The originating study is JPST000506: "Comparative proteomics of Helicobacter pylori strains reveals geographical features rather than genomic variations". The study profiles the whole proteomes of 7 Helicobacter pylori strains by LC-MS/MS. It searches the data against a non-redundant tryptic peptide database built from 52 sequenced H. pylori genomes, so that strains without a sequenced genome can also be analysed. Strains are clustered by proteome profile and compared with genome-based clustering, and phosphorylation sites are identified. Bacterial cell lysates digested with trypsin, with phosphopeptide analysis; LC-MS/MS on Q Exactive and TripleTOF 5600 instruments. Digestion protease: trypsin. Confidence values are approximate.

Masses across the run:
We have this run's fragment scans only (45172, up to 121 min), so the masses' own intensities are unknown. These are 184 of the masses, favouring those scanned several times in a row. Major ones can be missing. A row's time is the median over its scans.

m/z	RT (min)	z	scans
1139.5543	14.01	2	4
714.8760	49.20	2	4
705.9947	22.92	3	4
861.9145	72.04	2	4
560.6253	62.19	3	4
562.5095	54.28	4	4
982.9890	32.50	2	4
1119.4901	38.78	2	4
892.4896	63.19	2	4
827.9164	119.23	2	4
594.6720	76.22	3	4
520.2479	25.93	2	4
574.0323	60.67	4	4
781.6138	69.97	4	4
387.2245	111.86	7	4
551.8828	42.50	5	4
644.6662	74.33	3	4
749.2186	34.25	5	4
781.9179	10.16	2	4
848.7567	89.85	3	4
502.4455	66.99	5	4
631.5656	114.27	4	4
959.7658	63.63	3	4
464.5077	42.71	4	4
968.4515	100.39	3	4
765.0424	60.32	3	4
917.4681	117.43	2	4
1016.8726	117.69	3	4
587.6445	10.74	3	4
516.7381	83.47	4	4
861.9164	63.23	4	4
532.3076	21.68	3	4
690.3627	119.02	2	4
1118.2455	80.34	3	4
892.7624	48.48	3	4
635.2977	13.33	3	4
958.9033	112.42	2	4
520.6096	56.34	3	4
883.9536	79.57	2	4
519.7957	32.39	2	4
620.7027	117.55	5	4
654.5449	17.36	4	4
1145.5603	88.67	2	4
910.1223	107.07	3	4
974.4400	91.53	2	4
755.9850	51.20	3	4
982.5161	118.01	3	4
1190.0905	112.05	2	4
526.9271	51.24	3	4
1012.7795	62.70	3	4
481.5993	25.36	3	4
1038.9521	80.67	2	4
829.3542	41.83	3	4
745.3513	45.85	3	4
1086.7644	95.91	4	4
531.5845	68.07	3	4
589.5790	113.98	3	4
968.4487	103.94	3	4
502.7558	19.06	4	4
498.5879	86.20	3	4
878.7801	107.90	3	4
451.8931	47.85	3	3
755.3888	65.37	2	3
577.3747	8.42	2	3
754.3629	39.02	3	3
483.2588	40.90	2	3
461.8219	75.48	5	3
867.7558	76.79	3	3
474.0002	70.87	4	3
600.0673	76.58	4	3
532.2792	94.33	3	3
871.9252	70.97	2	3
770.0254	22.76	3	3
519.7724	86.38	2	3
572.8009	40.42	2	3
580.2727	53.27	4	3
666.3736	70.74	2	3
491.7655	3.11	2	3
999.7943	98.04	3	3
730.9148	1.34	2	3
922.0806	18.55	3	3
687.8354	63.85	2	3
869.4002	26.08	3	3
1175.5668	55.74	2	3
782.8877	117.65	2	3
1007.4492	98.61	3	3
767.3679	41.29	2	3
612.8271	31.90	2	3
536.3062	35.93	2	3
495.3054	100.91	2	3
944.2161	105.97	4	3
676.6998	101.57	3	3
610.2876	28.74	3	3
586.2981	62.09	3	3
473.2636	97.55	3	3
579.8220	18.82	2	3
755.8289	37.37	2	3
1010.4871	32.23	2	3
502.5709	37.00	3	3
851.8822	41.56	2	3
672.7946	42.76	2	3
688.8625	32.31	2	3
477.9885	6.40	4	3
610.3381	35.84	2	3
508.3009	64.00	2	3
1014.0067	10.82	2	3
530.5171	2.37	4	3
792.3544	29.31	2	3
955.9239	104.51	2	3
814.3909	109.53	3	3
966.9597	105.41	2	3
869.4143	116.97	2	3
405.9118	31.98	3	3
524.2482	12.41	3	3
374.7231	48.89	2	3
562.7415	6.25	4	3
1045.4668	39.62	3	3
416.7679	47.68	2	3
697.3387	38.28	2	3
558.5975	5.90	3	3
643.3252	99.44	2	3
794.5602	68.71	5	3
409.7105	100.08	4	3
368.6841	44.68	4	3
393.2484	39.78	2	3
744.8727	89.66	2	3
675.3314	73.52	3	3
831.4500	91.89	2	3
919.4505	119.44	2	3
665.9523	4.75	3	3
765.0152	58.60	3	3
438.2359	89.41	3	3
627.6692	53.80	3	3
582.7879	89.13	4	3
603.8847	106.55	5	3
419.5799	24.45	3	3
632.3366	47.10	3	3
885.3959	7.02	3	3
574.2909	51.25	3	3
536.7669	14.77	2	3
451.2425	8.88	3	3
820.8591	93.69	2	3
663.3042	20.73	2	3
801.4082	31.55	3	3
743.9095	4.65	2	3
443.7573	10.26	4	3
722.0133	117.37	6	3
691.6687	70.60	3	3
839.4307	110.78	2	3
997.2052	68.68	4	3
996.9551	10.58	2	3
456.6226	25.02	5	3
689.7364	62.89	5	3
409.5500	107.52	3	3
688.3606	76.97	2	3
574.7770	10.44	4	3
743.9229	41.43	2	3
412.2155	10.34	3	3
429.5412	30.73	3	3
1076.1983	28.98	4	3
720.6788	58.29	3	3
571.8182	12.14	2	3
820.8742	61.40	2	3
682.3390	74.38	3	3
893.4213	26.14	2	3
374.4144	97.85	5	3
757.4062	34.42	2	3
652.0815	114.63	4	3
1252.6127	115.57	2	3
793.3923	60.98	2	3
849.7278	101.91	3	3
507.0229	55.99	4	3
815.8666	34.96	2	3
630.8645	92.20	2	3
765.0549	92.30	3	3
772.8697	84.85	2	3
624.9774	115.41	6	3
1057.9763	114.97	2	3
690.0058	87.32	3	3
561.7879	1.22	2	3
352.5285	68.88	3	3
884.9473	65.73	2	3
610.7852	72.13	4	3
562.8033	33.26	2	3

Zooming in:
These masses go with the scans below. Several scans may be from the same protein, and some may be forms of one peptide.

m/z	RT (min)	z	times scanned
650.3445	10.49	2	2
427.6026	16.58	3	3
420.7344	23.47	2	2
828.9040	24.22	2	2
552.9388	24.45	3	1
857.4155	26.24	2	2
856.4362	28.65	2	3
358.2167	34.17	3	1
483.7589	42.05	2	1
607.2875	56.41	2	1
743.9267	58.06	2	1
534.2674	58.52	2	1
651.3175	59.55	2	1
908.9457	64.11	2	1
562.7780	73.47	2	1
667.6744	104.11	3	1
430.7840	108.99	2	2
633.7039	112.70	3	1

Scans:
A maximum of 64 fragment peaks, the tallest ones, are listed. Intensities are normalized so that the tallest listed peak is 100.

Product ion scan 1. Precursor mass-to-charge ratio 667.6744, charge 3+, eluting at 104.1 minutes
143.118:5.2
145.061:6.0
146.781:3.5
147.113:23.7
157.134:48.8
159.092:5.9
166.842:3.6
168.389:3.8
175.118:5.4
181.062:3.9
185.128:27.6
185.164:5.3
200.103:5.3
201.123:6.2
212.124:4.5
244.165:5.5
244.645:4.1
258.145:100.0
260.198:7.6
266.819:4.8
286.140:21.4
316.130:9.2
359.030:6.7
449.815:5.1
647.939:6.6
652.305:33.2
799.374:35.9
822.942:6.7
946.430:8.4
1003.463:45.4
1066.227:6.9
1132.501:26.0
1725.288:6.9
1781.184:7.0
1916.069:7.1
Putative peptide: no reliable match

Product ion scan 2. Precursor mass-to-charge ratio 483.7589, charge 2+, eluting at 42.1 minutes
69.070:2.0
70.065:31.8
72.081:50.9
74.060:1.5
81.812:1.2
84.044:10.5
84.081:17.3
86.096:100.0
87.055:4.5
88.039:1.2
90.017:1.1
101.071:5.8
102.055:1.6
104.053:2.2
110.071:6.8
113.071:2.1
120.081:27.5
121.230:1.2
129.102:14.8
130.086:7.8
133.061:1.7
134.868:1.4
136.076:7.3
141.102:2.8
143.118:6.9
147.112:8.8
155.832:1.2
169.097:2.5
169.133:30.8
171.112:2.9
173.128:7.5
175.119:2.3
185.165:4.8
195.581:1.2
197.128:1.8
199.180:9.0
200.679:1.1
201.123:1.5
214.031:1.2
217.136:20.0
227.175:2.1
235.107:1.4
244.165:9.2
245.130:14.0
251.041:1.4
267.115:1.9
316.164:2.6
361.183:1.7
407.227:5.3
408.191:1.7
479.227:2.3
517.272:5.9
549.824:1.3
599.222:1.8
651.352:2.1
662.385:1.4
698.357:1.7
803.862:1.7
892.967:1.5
Putative peptide: LMAPFYPK [95%]
Peak annotations:
70.065	immonium P
84.081	immonium K-NH3
86.096	immonium L/I
104.053	immonium M
120.081	immonium F
129.102	y1-H2O
130.086	y1-NH3
136.076	immonium Y
141.102	internal-AP-CO
147.112	y1
169.097	internal-AP
217.136	a2
244.165	y2
245.130	b2
316.164	b3
407.227	y3
408.191	internal-PFY
479.227	internal-APFY
651.352	y5

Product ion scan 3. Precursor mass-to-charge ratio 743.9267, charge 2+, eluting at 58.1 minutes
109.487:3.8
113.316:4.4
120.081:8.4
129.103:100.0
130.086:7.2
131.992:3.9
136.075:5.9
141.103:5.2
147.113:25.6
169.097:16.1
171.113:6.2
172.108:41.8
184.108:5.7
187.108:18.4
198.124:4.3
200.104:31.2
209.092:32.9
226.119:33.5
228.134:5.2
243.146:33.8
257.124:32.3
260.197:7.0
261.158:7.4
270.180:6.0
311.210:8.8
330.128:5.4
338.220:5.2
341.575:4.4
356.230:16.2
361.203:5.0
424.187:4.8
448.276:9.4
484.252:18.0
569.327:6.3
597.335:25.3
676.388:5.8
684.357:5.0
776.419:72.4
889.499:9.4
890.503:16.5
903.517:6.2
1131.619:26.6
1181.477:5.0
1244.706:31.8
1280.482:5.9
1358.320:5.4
Putative peptide: NKLDLNLEVSTIK [99%]
Peak annotations:
129.103	y1-H2O
130.086	y1-NH3
147.113	y1
226.119	b2-NH3
243.146	b2
260.197	y2
338.220	b3-H2O
356.230	b3
448.276	y4
676.388	y6
903.517	y8
1131.619	y10
1244.706	y11

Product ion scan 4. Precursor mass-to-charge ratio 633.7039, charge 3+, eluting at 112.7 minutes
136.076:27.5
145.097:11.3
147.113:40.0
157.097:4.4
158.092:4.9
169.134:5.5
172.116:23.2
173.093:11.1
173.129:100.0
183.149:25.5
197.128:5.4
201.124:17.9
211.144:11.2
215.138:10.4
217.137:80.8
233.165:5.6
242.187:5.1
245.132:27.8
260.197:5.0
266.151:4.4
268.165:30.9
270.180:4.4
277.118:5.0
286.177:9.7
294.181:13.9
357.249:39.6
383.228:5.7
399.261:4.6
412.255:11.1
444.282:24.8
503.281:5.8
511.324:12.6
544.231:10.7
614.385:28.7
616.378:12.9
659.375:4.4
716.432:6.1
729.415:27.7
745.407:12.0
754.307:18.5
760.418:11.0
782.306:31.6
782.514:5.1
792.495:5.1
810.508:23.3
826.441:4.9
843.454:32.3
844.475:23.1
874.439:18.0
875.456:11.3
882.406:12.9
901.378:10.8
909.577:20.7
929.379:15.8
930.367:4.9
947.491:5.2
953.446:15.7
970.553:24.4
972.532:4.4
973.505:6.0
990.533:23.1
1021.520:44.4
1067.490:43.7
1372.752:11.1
Putative peptide: ATLIKPSVVFNDGLSPIK [99%]
Peak annotations:
145.097	a2
147.113	y1
173.093	b2
242.187	y2-H2O
260.197	y2
268.165	b3-H2O
270.180	y5-H2O 2+
286.177	b3
357.249	y3
383.228	internal-PSVV
399.261	b4
412.255	internal-KPSV
444.282	y4
614.385	y6
729.415	y7
782.514	a8
792.495	b8-H2O
810.508	b8
826.441	y8-NH3
843.454	y8
909.577	b9
973.505	y9-NH3
990.533	y9
1372.752	y13

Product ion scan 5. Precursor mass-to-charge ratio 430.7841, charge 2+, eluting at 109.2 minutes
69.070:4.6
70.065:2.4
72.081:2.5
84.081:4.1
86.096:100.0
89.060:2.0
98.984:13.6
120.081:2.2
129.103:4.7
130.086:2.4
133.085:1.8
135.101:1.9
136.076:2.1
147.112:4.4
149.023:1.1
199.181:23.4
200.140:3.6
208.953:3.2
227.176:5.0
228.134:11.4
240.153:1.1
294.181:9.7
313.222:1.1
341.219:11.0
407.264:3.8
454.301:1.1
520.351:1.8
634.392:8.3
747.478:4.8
Putative peptide: IINLLFK [90%]; else LLNLLFK [10%]
Peak annotations, taking the likeliest candidate:
84.081	immonium K-NH3
86.096	immonium L/I
120.081	immonium F
129.103	y1-H2O
130.086	y1-NH3
147.112	y1
199.181	a2
200.140	internal-IN-CO
227.176	b2
228.134	internal-IN
294.181	y2
313.222	a3
341.219	b3
407.264	y3
454.301	b4
520.351	y4
634.392	y5
747.478	y6

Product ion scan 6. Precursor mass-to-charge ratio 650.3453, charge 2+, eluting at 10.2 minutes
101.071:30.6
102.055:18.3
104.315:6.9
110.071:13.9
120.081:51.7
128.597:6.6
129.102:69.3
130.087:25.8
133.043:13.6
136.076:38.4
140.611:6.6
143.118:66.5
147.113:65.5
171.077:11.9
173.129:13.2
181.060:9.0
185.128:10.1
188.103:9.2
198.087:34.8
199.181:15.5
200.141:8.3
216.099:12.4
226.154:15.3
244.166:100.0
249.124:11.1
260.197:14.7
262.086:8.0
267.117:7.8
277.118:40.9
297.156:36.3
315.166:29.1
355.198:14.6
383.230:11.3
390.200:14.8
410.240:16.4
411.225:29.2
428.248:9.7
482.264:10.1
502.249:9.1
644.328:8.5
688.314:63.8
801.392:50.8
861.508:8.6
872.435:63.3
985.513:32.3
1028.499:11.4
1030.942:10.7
Putative peptide: QSVLALGEEEPK [99%]
Peak annotations:
101.071	a1
102.055	immonium E
129.102	y1-H2O
130.087	y1-NH3
147.113	y1
185.128	internal-LA
188.103	a2
198.087	b2-H2O
216.099	b2
226.154	y2-H2O
244.166	y2
297.156	b3-H2O
315.166	b3
355.198	y3-H2O
410.240	b4-H2O
411.225	b4-NH3
428.248	b4
482.264	b5-NH3
502.249	y4
688.314	y6
801.392	y7
872.435	y8
985.513	y9

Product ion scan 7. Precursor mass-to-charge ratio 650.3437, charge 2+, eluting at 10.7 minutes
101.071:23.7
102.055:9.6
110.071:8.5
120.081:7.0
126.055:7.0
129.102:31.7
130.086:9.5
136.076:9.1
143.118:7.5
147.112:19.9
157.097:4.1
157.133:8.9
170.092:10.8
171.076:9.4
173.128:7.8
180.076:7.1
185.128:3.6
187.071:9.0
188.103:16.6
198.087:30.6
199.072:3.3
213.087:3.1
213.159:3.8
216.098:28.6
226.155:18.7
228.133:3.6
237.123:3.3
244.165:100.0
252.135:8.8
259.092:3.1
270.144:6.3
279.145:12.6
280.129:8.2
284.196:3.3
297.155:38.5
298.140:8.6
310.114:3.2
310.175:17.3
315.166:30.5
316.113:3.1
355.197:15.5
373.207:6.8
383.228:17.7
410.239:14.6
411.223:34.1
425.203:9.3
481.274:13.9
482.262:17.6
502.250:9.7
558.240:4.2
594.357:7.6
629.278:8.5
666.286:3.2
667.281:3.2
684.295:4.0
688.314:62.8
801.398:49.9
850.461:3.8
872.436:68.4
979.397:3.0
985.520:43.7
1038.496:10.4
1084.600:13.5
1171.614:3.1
Same precursor as scan 6. The peaks in common include scan 6's b3, y1, y2, y4, y6, y7, y8 and y9.
Putative peptide: QSVLALGEEEPK [99%]
Peak annotations:
101.071	a1
102.055	immonium E
129.102	y1-H2O
130.086	y1-NH3
147.112	y1
157.133	internal-LA-CO
185.128	internal-LA
187.071	internal-GE
188.103	a2
198.087	b2-H2O
199.072	b2-NH3
213.159	internal-VL
216.098	b2
226.155	y2-H2O
244.165	y2
259.092	internal-EE
284.196	internal-VLA
297.155	b3-H2O
298.140	b3-NH3
315.166	b3
316.113	internal-GEE
355.197	y3-H2O
373.207	y3
410.239	b4-H2O
411.223	b4-NH3
481.274	b5-H2O
482.262	b5-NH3
502.250	y4
594.357	b6-H2O
688.314	y6
801.398	y7
872.436	y8
985.520	y9
1171.614	y11

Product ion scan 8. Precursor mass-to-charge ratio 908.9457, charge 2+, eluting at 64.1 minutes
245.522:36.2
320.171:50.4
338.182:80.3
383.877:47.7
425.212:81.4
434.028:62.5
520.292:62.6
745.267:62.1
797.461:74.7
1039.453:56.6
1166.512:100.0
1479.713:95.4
Putative peptide: SLHSIIQEGENSEAFR [60%]
Peak annotations:
320.171	b3-H2O
338.182	b3
425.212	b4
520.292	b5-H2O
1166.512	y10
1479.713	y13

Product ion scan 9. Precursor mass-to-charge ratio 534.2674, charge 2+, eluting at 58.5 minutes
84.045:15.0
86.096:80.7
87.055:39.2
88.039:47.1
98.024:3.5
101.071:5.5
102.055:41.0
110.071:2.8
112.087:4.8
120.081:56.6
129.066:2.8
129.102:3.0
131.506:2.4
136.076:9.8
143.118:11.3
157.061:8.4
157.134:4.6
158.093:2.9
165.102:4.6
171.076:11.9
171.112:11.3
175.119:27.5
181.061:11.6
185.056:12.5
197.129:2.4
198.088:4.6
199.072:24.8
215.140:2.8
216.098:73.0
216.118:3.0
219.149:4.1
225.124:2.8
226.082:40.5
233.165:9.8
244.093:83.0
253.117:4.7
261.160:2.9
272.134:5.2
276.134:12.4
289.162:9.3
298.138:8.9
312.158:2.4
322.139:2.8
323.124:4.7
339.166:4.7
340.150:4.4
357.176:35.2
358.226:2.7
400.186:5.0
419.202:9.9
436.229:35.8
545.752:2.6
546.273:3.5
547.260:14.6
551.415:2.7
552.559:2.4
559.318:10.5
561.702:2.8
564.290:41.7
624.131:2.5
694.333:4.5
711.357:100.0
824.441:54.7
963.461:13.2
Putative peptide: NELFQFNR [99%]
Peak annotations:
84.045	immonium E-H2O
86.096	immonium L/I
87.055	a1
101.071	immonium Q
102.055	immonium E
112.087	immonium R-NH3
120.081	immonium F
158.093	y1-NH3
175.119	y1
216.098	a2
226.082	b2-H2O
233.165	internal-LF-CO
244.093	b2
261.160	internal-LF
272.134	y2-NH3
276.134	internal-FQ
289.162	y2
339.166	b3-H2O
340.150	b3-NH3
357.176	b3
419.202	y3-NH3
436.229	y3
547.260	y4-NH3
564.290	y4
694.333	y5-NH3
711.357	y5
824.441	y6

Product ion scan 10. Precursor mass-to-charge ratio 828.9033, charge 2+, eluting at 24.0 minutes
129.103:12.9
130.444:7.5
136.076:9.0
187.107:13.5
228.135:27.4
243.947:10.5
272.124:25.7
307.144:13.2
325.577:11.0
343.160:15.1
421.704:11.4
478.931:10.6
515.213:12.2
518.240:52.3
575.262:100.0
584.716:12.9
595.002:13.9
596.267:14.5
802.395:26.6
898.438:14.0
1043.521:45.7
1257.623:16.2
Putative peptide: GDVQDVQLNIGPNC(+57.02)K [99%]
Peak annotations:
129.103	y1-H2O
228.135	internal-VQ
272.124	b3
307.144	y2
343.160	internal-DVQ
515.213	b5
518.240	y4
575.262	y5
596.267	b6-H2O
802.395	y7
898.438	y8-NH3
1043.521	y9
1257.623	y11

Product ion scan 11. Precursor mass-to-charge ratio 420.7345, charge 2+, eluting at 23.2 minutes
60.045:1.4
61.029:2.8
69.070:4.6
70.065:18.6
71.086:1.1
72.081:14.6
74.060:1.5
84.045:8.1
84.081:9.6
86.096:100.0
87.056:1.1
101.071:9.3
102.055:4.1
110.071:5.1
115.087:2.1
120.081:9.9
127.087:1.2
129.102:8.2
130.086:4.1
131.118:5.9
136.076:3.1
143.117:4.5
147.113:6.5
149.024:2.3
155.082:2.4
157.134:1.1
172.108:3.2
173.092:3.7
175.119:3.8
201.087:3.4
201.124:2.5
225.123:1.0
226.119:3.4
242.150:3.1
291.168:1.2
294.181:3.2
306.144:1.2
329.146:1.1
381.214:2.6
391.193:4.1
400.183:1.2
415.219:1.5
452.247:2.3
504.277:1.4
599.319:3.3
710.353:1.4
Putative peptide: IQFASFK [98%]
Peak annotations:
60.045	immonium S
84.045	immonium Q-NH3
84.081	immonium K-NH3
86.096	immonium L/I
101.071	immonium Q
120.081	immonium F
129.102	y1-H2O
130.086	y1-NH3
147.113	y1
225.123	b2-NH3
242.150	b2
294.181	y2
306.144	internal-FAS
381.214	y3
452.247	y4
599.319	y5
710.353	y6-NH3

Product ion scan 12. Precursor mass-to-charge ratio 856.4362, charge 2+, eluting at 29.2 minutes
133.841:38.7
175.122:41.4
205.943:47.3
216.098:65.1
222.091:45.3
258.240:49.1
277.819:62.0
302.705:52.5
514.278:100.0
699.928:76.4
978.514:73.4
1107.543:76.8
Putative peptide: ILNTYEYSTIPQNR [90%]
Peak annotations:
175.122	y1
216.098	internal-NT
514.278	y4
978.514	y8
1107.543	y9

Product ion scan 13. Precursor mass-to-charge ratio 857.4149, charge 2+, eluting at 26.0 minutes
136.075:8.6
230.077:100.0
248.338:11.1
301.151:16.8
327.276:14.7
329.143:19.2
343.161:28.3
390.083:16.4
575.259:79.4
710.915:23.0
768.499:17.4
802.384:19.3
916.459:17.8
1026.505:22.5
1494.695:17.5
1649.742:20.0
Putative peptide: (+57.02)-GDVQDVQLNIGPNC(+57.02)K [35%]
Peak annotations:
230.077	b2
301.151	a3
329.143	b3
343.161	internal-DVQ
575.259	y5
802.384	y7

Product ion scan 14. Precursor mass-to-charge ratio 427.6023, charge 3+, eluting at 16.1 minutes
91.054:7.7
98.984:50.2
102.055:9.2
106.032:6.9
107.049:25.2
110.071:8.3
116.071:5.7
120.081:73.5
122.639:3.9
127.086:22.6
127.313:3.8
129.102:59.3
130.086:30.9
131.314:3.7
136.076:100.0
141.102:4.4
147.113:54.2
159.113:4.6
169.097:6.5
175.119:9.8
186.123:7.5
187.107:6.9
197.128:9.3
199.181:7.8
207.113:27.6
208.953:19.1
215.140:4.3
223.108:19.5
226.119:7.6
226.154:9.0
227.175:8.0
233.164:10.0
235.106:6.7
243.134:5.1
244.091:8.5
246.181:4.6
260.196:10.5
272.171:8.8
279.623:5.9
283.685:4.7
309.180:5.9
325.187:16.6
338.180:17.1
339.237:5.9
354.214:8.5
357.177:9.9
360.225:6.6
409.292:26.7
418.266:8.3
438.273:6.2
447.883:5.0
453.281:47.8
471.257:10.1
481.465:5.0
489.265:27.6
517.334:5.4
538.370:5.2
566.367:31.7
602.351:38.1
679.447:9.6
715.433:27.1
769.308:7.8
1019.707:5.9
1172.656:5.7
Putative peptide: KPQVLLLENVK [99%]
Peak annotations:
102.055	immonium E
129.102	y1-H2O
130.086	y1-NH3
147.113	y1
169.097	b3-NH3 2+
226.154	b2
246.181	y2
283.685	b5 2+
325.187	internal-PQV
354.214	b3
357.177	internal-LEN
360.225	y3
438.273	internal-PQVL
453.281	b4
471.257	y4-H2O
489.265	y4
538.370	a5
566.367	b5
602.351	y5
679.447	b6
715.433	y6

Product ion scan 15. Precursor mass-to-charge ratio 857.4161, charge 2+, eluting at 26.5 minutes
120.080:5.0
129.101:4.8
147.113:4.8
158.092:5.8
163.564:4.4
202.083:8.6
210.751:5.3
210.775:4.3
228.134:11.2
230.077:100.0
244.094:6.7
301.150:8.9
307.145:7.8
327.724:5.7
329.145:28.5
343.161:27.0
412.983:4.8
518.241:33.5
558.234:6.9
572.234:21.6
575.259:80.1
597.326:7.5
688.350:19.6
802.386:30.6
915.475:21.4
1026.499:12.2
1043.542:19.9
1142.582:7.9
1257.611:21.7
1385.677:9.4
Relative to scan 10, this peptide measures about 57.03 Da heavier. Recurring here: scan 10's y2, y4, y5, y7, y9 and y11. Shifted by that mass: scan 10's b3 to 329.145, b5 to 572.234.
Putative peptide: (+57.02)-GDVQDVQLNIGPNC(+57.02)K [65%]; else GD(+57.02)VQDVQLNIGPNC(+57.02)K [5%]
Peak annotations, taking the likeliest candidate:
129.101	y1-H2O
147.113	y1
202.083	a2
228.134	internal-VQ
230.077	b2
244.094	internal-QD
301.150	a3
307.145	y2
329.145	b3
343.161	internal-DVQ
518.241	y4
558.234	y5-NH3
572.234	b5
575.259	y5
688.350	y6
802.386	y7
915.475	y8
1026.499	b9
1043.542	y9
1142.582	y10
1257.611	y11
1385.677	y12

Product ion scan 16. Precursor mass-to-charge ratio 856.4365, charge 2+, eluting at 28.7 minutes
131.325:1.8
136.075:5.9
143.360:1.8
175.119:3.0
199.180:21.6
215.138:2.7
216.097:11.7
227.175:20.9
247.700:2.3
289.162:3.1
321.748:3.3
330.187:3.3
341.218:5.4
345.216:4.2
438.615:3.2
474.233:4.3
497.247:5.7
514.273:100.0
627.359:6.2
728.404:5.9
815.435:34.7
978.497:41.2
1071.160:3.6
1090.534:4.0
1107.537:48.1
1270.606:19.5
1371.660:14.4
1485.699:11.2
The same precursor as scan 12. The peaks in common include scan 12's y1, y4, y8 and y9.
Putative peptide: ILNTYEYSTIPQNR [99%]
Peak annotations:
136.075	immonium Y
175.119	y1
199.180	a2
215.138	internal-TI
216.097	internal-NT
227.175	b2
289.162	y2
341.218	b3
497.247	y4-NH3
514.273	y4
627.359	y5
728.404	y6
815.435	y7
978.497	y8
1107.537	y9
1270.606	y10
1371.660	y11
1485.699	y12

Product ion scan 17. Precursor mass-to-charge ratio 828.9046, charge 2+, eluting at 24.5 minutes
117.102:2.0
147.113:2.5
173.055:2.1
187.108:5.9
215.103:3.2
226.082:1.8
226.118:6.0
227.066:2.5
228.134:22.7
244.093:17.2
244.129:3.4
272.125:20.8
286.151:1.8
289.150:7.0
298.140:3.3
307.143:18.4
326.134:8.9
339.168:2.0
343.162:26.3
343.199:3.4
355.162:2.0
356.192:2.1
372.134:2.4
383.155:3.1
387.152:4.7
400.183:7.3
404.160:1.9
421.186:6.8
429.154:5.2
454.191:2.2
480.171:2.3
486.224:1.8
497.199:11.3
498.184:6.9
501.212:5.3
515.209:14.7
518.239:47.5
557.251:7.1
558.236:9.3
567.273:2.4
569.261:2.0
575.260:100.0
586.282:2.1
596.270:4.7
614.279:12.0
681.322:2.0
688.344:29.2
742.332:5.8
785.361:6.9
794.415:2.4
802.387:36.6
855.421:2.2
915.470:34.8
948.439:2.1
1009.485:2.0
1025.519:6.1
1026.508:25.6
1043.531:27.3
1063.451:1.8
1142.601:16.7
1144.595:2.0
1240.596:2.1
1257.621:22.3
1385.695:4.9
The same precursor as scan 10. Shared peaks include that scan's b3, b5, y2, y4, y5, y7, y9 and y11.
Putative peptide: GDVQDVQLNIGPNC(+57.02)K [99%]
Peak annotations:
147.113	y1
173.055	b2
187.108	internal-DV-CO
215.103	internal-DV
228.134	internal-VQ
244.093	internal-QD
244.129	a3
272.125	b3
307.143	y2
343.162	internal-DVQ
356.192	internal-QLN
372.134	internal-PNC(+57.02)
383.155	b4-NH3
400.183	b4
404.160	y3-NH3
421.186	y3
429.154	internal-GPNC(+57.02)
497.199	b5-H2O
498.184	b5-NH3
501.212	y4-NH3
515.209	b5
518.239	y4
558.236	y5-NH3
575.260	y5
586.282	a6
596.270	b6-H2O
614.279	b6
688.344	y6
742.332	b7
785.361	y7-NH3
802.387	y7
855.421	b8
915.470	y8
1026.508	y9-NH3
1043.531	y9
1142.601	y10
1240.596	y11-NH3
1257.621	y11
1385.695	y12

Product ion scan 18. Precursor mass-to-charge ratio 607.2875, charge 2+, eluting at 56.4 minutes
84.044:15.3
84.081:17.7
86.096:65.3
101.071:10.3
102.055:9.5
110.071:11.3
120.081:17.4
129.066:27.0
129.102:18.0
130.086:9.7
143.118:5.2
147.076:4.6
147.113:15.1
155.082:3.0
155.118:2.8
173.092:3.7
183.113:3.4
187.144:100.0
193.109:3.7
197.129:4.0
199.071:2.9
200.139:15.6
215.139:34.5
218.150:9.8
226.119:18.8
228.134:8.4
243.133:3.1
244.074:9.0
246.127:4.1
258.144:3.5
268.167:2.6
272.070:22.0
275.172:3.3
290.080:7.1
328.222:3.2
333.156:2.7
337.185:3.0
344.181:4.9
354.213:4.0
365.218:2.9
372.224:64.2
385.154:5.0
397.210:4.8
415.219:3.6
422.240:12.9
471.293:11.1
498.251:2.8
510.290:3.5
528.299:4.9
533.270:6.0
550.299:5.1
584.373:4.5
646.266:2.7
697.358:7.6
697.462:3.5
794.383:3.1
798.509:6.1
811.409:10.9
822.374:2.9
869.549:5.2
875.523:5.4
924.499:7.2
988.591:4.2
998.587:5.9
Putative peptide: EC(+57.02)LNFQGFAK [99%]
Peak annotations:
84.044	immonium E-H2O
84.081	immonium K-NH3
86.096	immonium L/I
101.071	immonium Q
102.055	a1
120.081	immonium F
129.102	y1-H2O
130.086	y1-NH3
147.113	y1
200.139	y2-H2O
218.150	y2
272.070	b2-H2O
290.080	b2
333.156	internal-FQG
365.218	y3
385.154	b3-H2O
422.240	y4
533.270	y5-NH3
550.299	y5
646.266	b5-H2O
794.383	y7-NH3
811.409	y7
924.499	y8
Apparently also in the isolation window: TLEATLLVPQK, charge 2, m/z 606.86; its peaks: b2 215.139, y2 275.172, b3 344.181, y3 372.224, b4 415.219, y4 471.293, y5 584.373, y6 697.462, y7 798.509, y8 869.549, y9 998.587

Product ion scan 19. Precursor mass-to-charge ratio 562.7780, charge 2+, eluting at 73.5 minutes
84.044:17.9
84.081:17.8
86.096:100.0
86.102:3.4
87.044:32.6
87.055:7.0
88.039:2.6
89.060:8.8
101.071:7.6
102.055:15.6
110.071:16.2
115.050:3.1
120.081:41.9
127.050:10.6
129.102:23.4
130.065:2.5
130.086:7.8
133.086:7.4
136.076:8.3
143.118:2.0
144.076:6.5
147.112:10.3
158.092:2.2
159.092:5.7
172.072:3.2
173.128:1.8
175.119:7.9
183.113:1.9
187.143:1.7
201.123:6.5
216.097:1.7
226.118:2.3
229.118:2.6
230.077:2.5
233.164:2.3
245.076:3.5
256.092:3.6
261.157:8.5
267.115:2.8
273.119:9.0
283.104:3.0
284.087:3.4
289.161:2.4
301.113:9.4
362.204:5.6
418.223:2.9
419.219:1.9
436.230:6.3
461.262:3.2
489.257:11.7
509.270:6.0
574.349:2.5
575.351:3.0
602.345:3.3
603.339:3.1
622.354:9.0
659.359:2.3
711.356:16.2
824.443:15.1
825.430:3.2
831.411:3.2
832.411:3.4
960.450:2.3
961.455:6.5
Against scan 9, the neutral mass is about 57.02 Da heavier. Shared peaks include scan 9's y1, y2, y3, y5 and y6. Moved by the same mass: scan 9's b2 to 301.113.
Putative peptide: (+57.02)-NELFQFNR [75%]; else NE(+57.02)LFQFNR [15%]
Peak annotations, taking the likeliest candidate:
84.044	immonium E-H2O
86.096	immonium L/I
87.055	immonium N
101.071	immonium Q
102.055	immonium E
120.081	immonium F
144.076	a1
158.092	y1-NH3
172.072	b1
175.119	y1
273.119	a2
283.104	b2-H2O
284.087	b2-NH3
289.161	y2
301.113	b2
436.230	y3
711.356	y5
824.443	y6

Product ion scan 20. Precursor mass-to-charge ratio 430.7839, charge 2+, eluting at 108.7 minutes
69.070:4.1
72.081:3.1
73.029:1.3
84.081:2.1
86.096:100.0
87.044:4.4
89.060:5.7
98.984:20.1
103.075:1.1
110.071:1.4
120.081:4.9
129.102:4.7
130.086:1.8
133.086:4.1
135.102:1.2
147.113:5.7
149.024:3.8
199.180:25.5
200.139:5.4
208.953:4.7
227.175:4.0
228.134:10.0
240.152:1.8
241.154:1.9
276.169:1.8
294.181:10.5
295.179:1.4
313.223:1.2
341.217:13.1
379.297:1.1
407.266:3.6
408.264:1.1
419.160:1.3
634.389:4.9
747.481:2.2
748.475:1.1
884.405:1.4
Same precursor as scan 5. The peaks in common include that scan's b2, b3, y1, y2, y3, y5 and y6.
Putative peptide: IINLLFK [85%]; else LLNLLFK [5%]
Peak annotations, taking the likeliest candidate:
84.081	immonium K-NH3
86.096	immonium L/I
120.081	immonium F
129.102	y1-H2O
130.086	y1-NH3
147.113	y1
199.180	a2
200.139	internal-IN-CO
227.175	b2
228.134	internal-IN
276.169	y2-H2O
294.181	y2
313.223	a3
341.217	b3
407.266	y3
634.389	y5
747.481	y6

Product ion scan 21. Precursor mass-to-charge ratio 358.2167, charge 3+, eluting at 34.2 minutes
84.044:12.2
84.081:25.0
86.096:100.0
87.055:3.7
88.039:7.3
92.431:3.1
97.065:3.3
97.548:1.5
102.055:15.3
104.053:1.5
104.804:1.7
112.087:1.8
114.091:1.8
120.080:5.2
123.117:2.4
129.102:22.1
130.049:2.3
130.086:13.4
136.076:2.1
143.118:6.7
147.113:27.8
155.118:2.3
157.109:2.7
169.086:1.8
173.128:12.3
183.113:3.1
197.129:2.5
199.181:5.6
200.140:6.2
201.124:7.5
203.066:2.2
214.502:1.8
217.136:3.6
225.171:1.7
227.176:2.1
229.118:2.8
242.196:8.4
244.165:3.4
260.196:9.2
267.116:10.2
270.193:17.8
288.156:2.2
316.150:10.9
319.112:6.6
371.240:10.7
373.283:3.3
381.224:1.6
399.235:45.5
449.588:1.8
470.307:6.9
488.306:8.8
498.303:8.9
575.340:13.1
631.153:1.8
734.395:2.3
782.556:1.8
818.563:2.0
Putative peptide: RLEVSDLIK [99%]
Peak annotations:
84.044	immonium E-H2O
84.081	immonium K-NH3
86.096	immonium L/I
88.039	immonium D
102.055	immonium E
112.087	immonium R-NH3
129.102	y1-H2O
130.086	y1-NH3
147.113	y1
199.181	internal-LI-CO
201.124	internal-EV-CO
203.066	internal-SD
227.176	internal-LI
229.118	internal-EV
242.196	a2
260.196	y2
270.193	b2
316.150	internal-EVS
371.240	a3
373.283	y3
381.224	b3-H2O
399.235	b3
470.307	a4
488.306	y4
498.303	b4
575.340	y5

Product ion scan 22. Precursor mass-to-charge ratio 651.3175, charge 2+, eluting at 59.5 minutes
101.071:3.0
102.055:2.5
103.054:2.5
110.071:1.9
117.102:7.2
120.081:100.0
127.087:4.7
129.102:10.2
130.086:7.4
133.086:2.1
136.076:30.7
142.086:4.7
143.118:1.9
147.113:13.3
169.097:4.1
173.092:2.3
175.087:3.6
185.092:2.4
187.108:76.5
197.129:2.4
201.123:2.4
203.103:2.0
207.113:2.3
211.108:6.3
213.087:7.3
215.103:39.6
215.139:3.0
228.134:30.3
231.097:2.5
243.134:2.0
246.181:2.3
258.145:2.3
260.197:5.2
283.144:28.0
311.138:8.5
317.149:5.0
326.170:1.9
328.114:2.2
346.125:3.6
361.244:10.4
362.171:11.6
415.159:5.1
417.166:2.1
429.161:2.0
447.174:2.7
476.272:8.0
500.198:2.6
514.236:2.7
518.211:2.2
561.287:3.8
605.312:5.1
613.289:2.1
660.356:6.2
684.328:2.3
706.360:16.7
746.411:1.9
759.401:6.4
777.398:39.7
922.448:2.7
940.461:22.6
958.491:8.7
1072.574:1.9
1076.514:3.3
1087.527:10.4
Putative peptide: DVFYATEDTLK [99%]
Peak annotations:
102.055	immonium E
120.081	immonium F
129.102	y1-H2O
130.086	y1-NH3
136.076	immonium Y
147.113	y1
173.092	internal-AT
187.108	a2
197.129	internal-TL-H2O
203.103	internal-TE-CO
213.087	internal-TE-H2O
215.103	b2
215.139	internal-TL
231.097	internal-TE
260.197	y2
283.144	internal-FY-CO
311.138	internal-FY
328.114	internal-TED-H2O
346.125	internal-TED
361.244	y3
362.171	b3
447.174	internal-TEDT
476.272	y4
605.312	y5
706.360	y6
777.398	y7
922.448	y8-H2O
940.461	y8
1087.527	y9

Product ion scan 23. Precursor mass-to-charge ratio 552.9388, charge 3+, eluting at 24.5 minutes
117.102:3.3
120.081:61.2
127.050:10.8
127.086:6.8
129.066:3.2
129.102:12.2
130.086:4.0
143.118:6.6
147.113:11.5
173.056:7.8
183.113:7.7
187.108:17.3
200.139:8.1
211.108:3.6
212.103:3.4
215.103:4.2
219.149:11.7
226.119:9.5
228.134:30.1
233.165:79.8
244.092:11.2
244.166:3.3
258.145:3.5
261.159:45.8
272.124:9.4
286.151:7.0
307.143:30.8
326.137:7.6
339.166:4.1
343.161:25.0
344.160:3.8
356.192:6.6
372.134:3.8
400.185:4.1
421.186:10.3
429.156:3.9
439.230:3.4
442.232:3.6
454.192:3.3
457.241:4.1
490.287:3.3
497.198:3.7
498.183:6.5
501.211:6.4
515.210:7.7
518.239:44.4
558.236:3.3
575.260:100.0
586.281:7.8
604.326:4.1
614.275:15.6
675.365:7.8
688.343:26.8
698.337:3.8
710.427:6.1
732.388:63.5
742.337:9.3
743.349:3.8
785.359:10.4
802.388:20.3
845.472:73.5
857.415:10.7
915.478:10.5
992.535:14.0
The same neutral mass as scan 17, at another charge and at about the same time. Shared peaks include that scan's y1, y2, y3, y4, y5, y6, y7 and y8.
Putative peptide: GDVQDVQLNIGPNC(+57.02)K [99%]
Peak annotations:
129.102	y1-H2O
130.086	y1-NH3
147.113	y1
173.056	b2
272.124	b3
307.143	y2
343.161	internal-DVQ
356.192	internal-QLN
372.134	internal-PNC(+57.02)
400.185	b4
421.186	y3
429.156	internal-GPNC(+57.02)
442.232	internal-VQDV
497.198	b5-H2O
498.183	b5-NH3
501.211	y4-NH3
515.210	b5
518.239	y4
558.236	y5-NH3
575.260	y5
586.281	a6
614.275	b6
688.343	y6
742.337	b7
785.359	y7-NH3
802.388	y7
915.478	y8
Apparently also in the isolation window: IFIGANTLEK, charge 2, m/z 553.32; its peaks: b2 261.159, y4 490.287, y5 604.326, y6 675.365, y7 732.388, y8 845.472, y9 992.535

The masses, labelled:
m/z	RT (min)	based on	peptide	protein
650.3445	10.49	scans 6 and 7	QSVLALGEEEPK	Pseudaminic acid synthase (A0A2A6XFA1)
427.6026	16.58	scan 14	KPQVLLLENVK	DNA (cytosine-5-)-methyltransferase (A0ABD7CB78)
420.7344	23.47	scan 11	IQFASFK	AsmA-like C-terminal domain-containing protein (A0AAE7P5B2)
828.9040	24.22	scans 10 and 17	GDVQDVQLNIGPNC(+57.02)K	a variant or close relative of ureH
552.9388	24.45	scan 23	GDVQDVQLNIGPNC(+57.02)K	a variant or close relative of ureH
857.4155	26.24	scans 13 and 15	(+57.02)-GDVQDVQLNIGPNC(+57.02)K (uncertain)	a variant or close relative of ureH, if the peptide is right
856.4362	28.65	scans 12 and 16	ILNTYEYSTIPQNR	DNA (cytosine-5-)-methyltransferase (A0ABD7CB78)
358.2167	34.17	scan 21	RLEVSDLIK	AsmA-like C-terminal domain-containing protein (A0AAE7P5B2)
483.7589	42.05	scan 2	LMAPFYPK	ureH
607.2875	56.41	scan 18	EC(+57.02)LNFQGFAK	DNA (cytosine-5-)-methyltransferase (A0ABD7CB78)
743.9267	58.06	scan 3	NKLDLNLEVSTIK	AsmA-like C-terminal domain-containing protein (A0AAE7P5B2)
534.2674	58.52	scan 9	NELFQFNR	a variant or close relative of ureH
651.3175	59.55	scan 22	DVFYATEDTLK	AsmA-like C-terminal domain-containing protein (A0AAE7P5B2)
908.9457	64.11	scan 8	SLHSIIQEGENSEAFR (uncertain)	AsmA-like C-terminal domain-containing protein (A0AAE7P5B2), if the peptide is right
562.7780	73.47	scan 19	(+57.02)-NELFQFNR (site uncertain)	a variant or close relative of ureH
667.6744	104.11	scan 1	unlabelled	-
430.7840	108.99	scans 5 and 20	IINLLFK	AsmA-like C-terminal domain-containing protein (A0AAE7P5B2)
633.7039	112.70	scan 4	ATLIKPSVVFNDGLSPIK	AsmA-like C-terminal domain-containing protein (A0AAE7P5B2)

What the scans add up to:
- Scans 2, 9, 10, 17, 19 and 23: 3 peptides of Urease accessory protein UreH (ureH, Q09067) or of its close relatives. Scans 13 and 15 may belong here too.
- Scans 3, 4, 5, 11, 20, 21 and 22: 6 peptides of AsmA-like C-terminal domain-containing protein (HG562_03965, A0AAE7P5B2). These scans cover residues 80-88, 148-154, 235-241, 268-285, 522-532 and 888-900 of its 977 residues. Scan 8 may belong here too.
- Scans 12, 14, 16 and 18: 3 peptides of DNA (cytosine-5-)-methyltransferase (HGK51_01800, A0ABD7CB78). These scans cover residues 102-112, 141-154 and 262-271 of its 309 residues.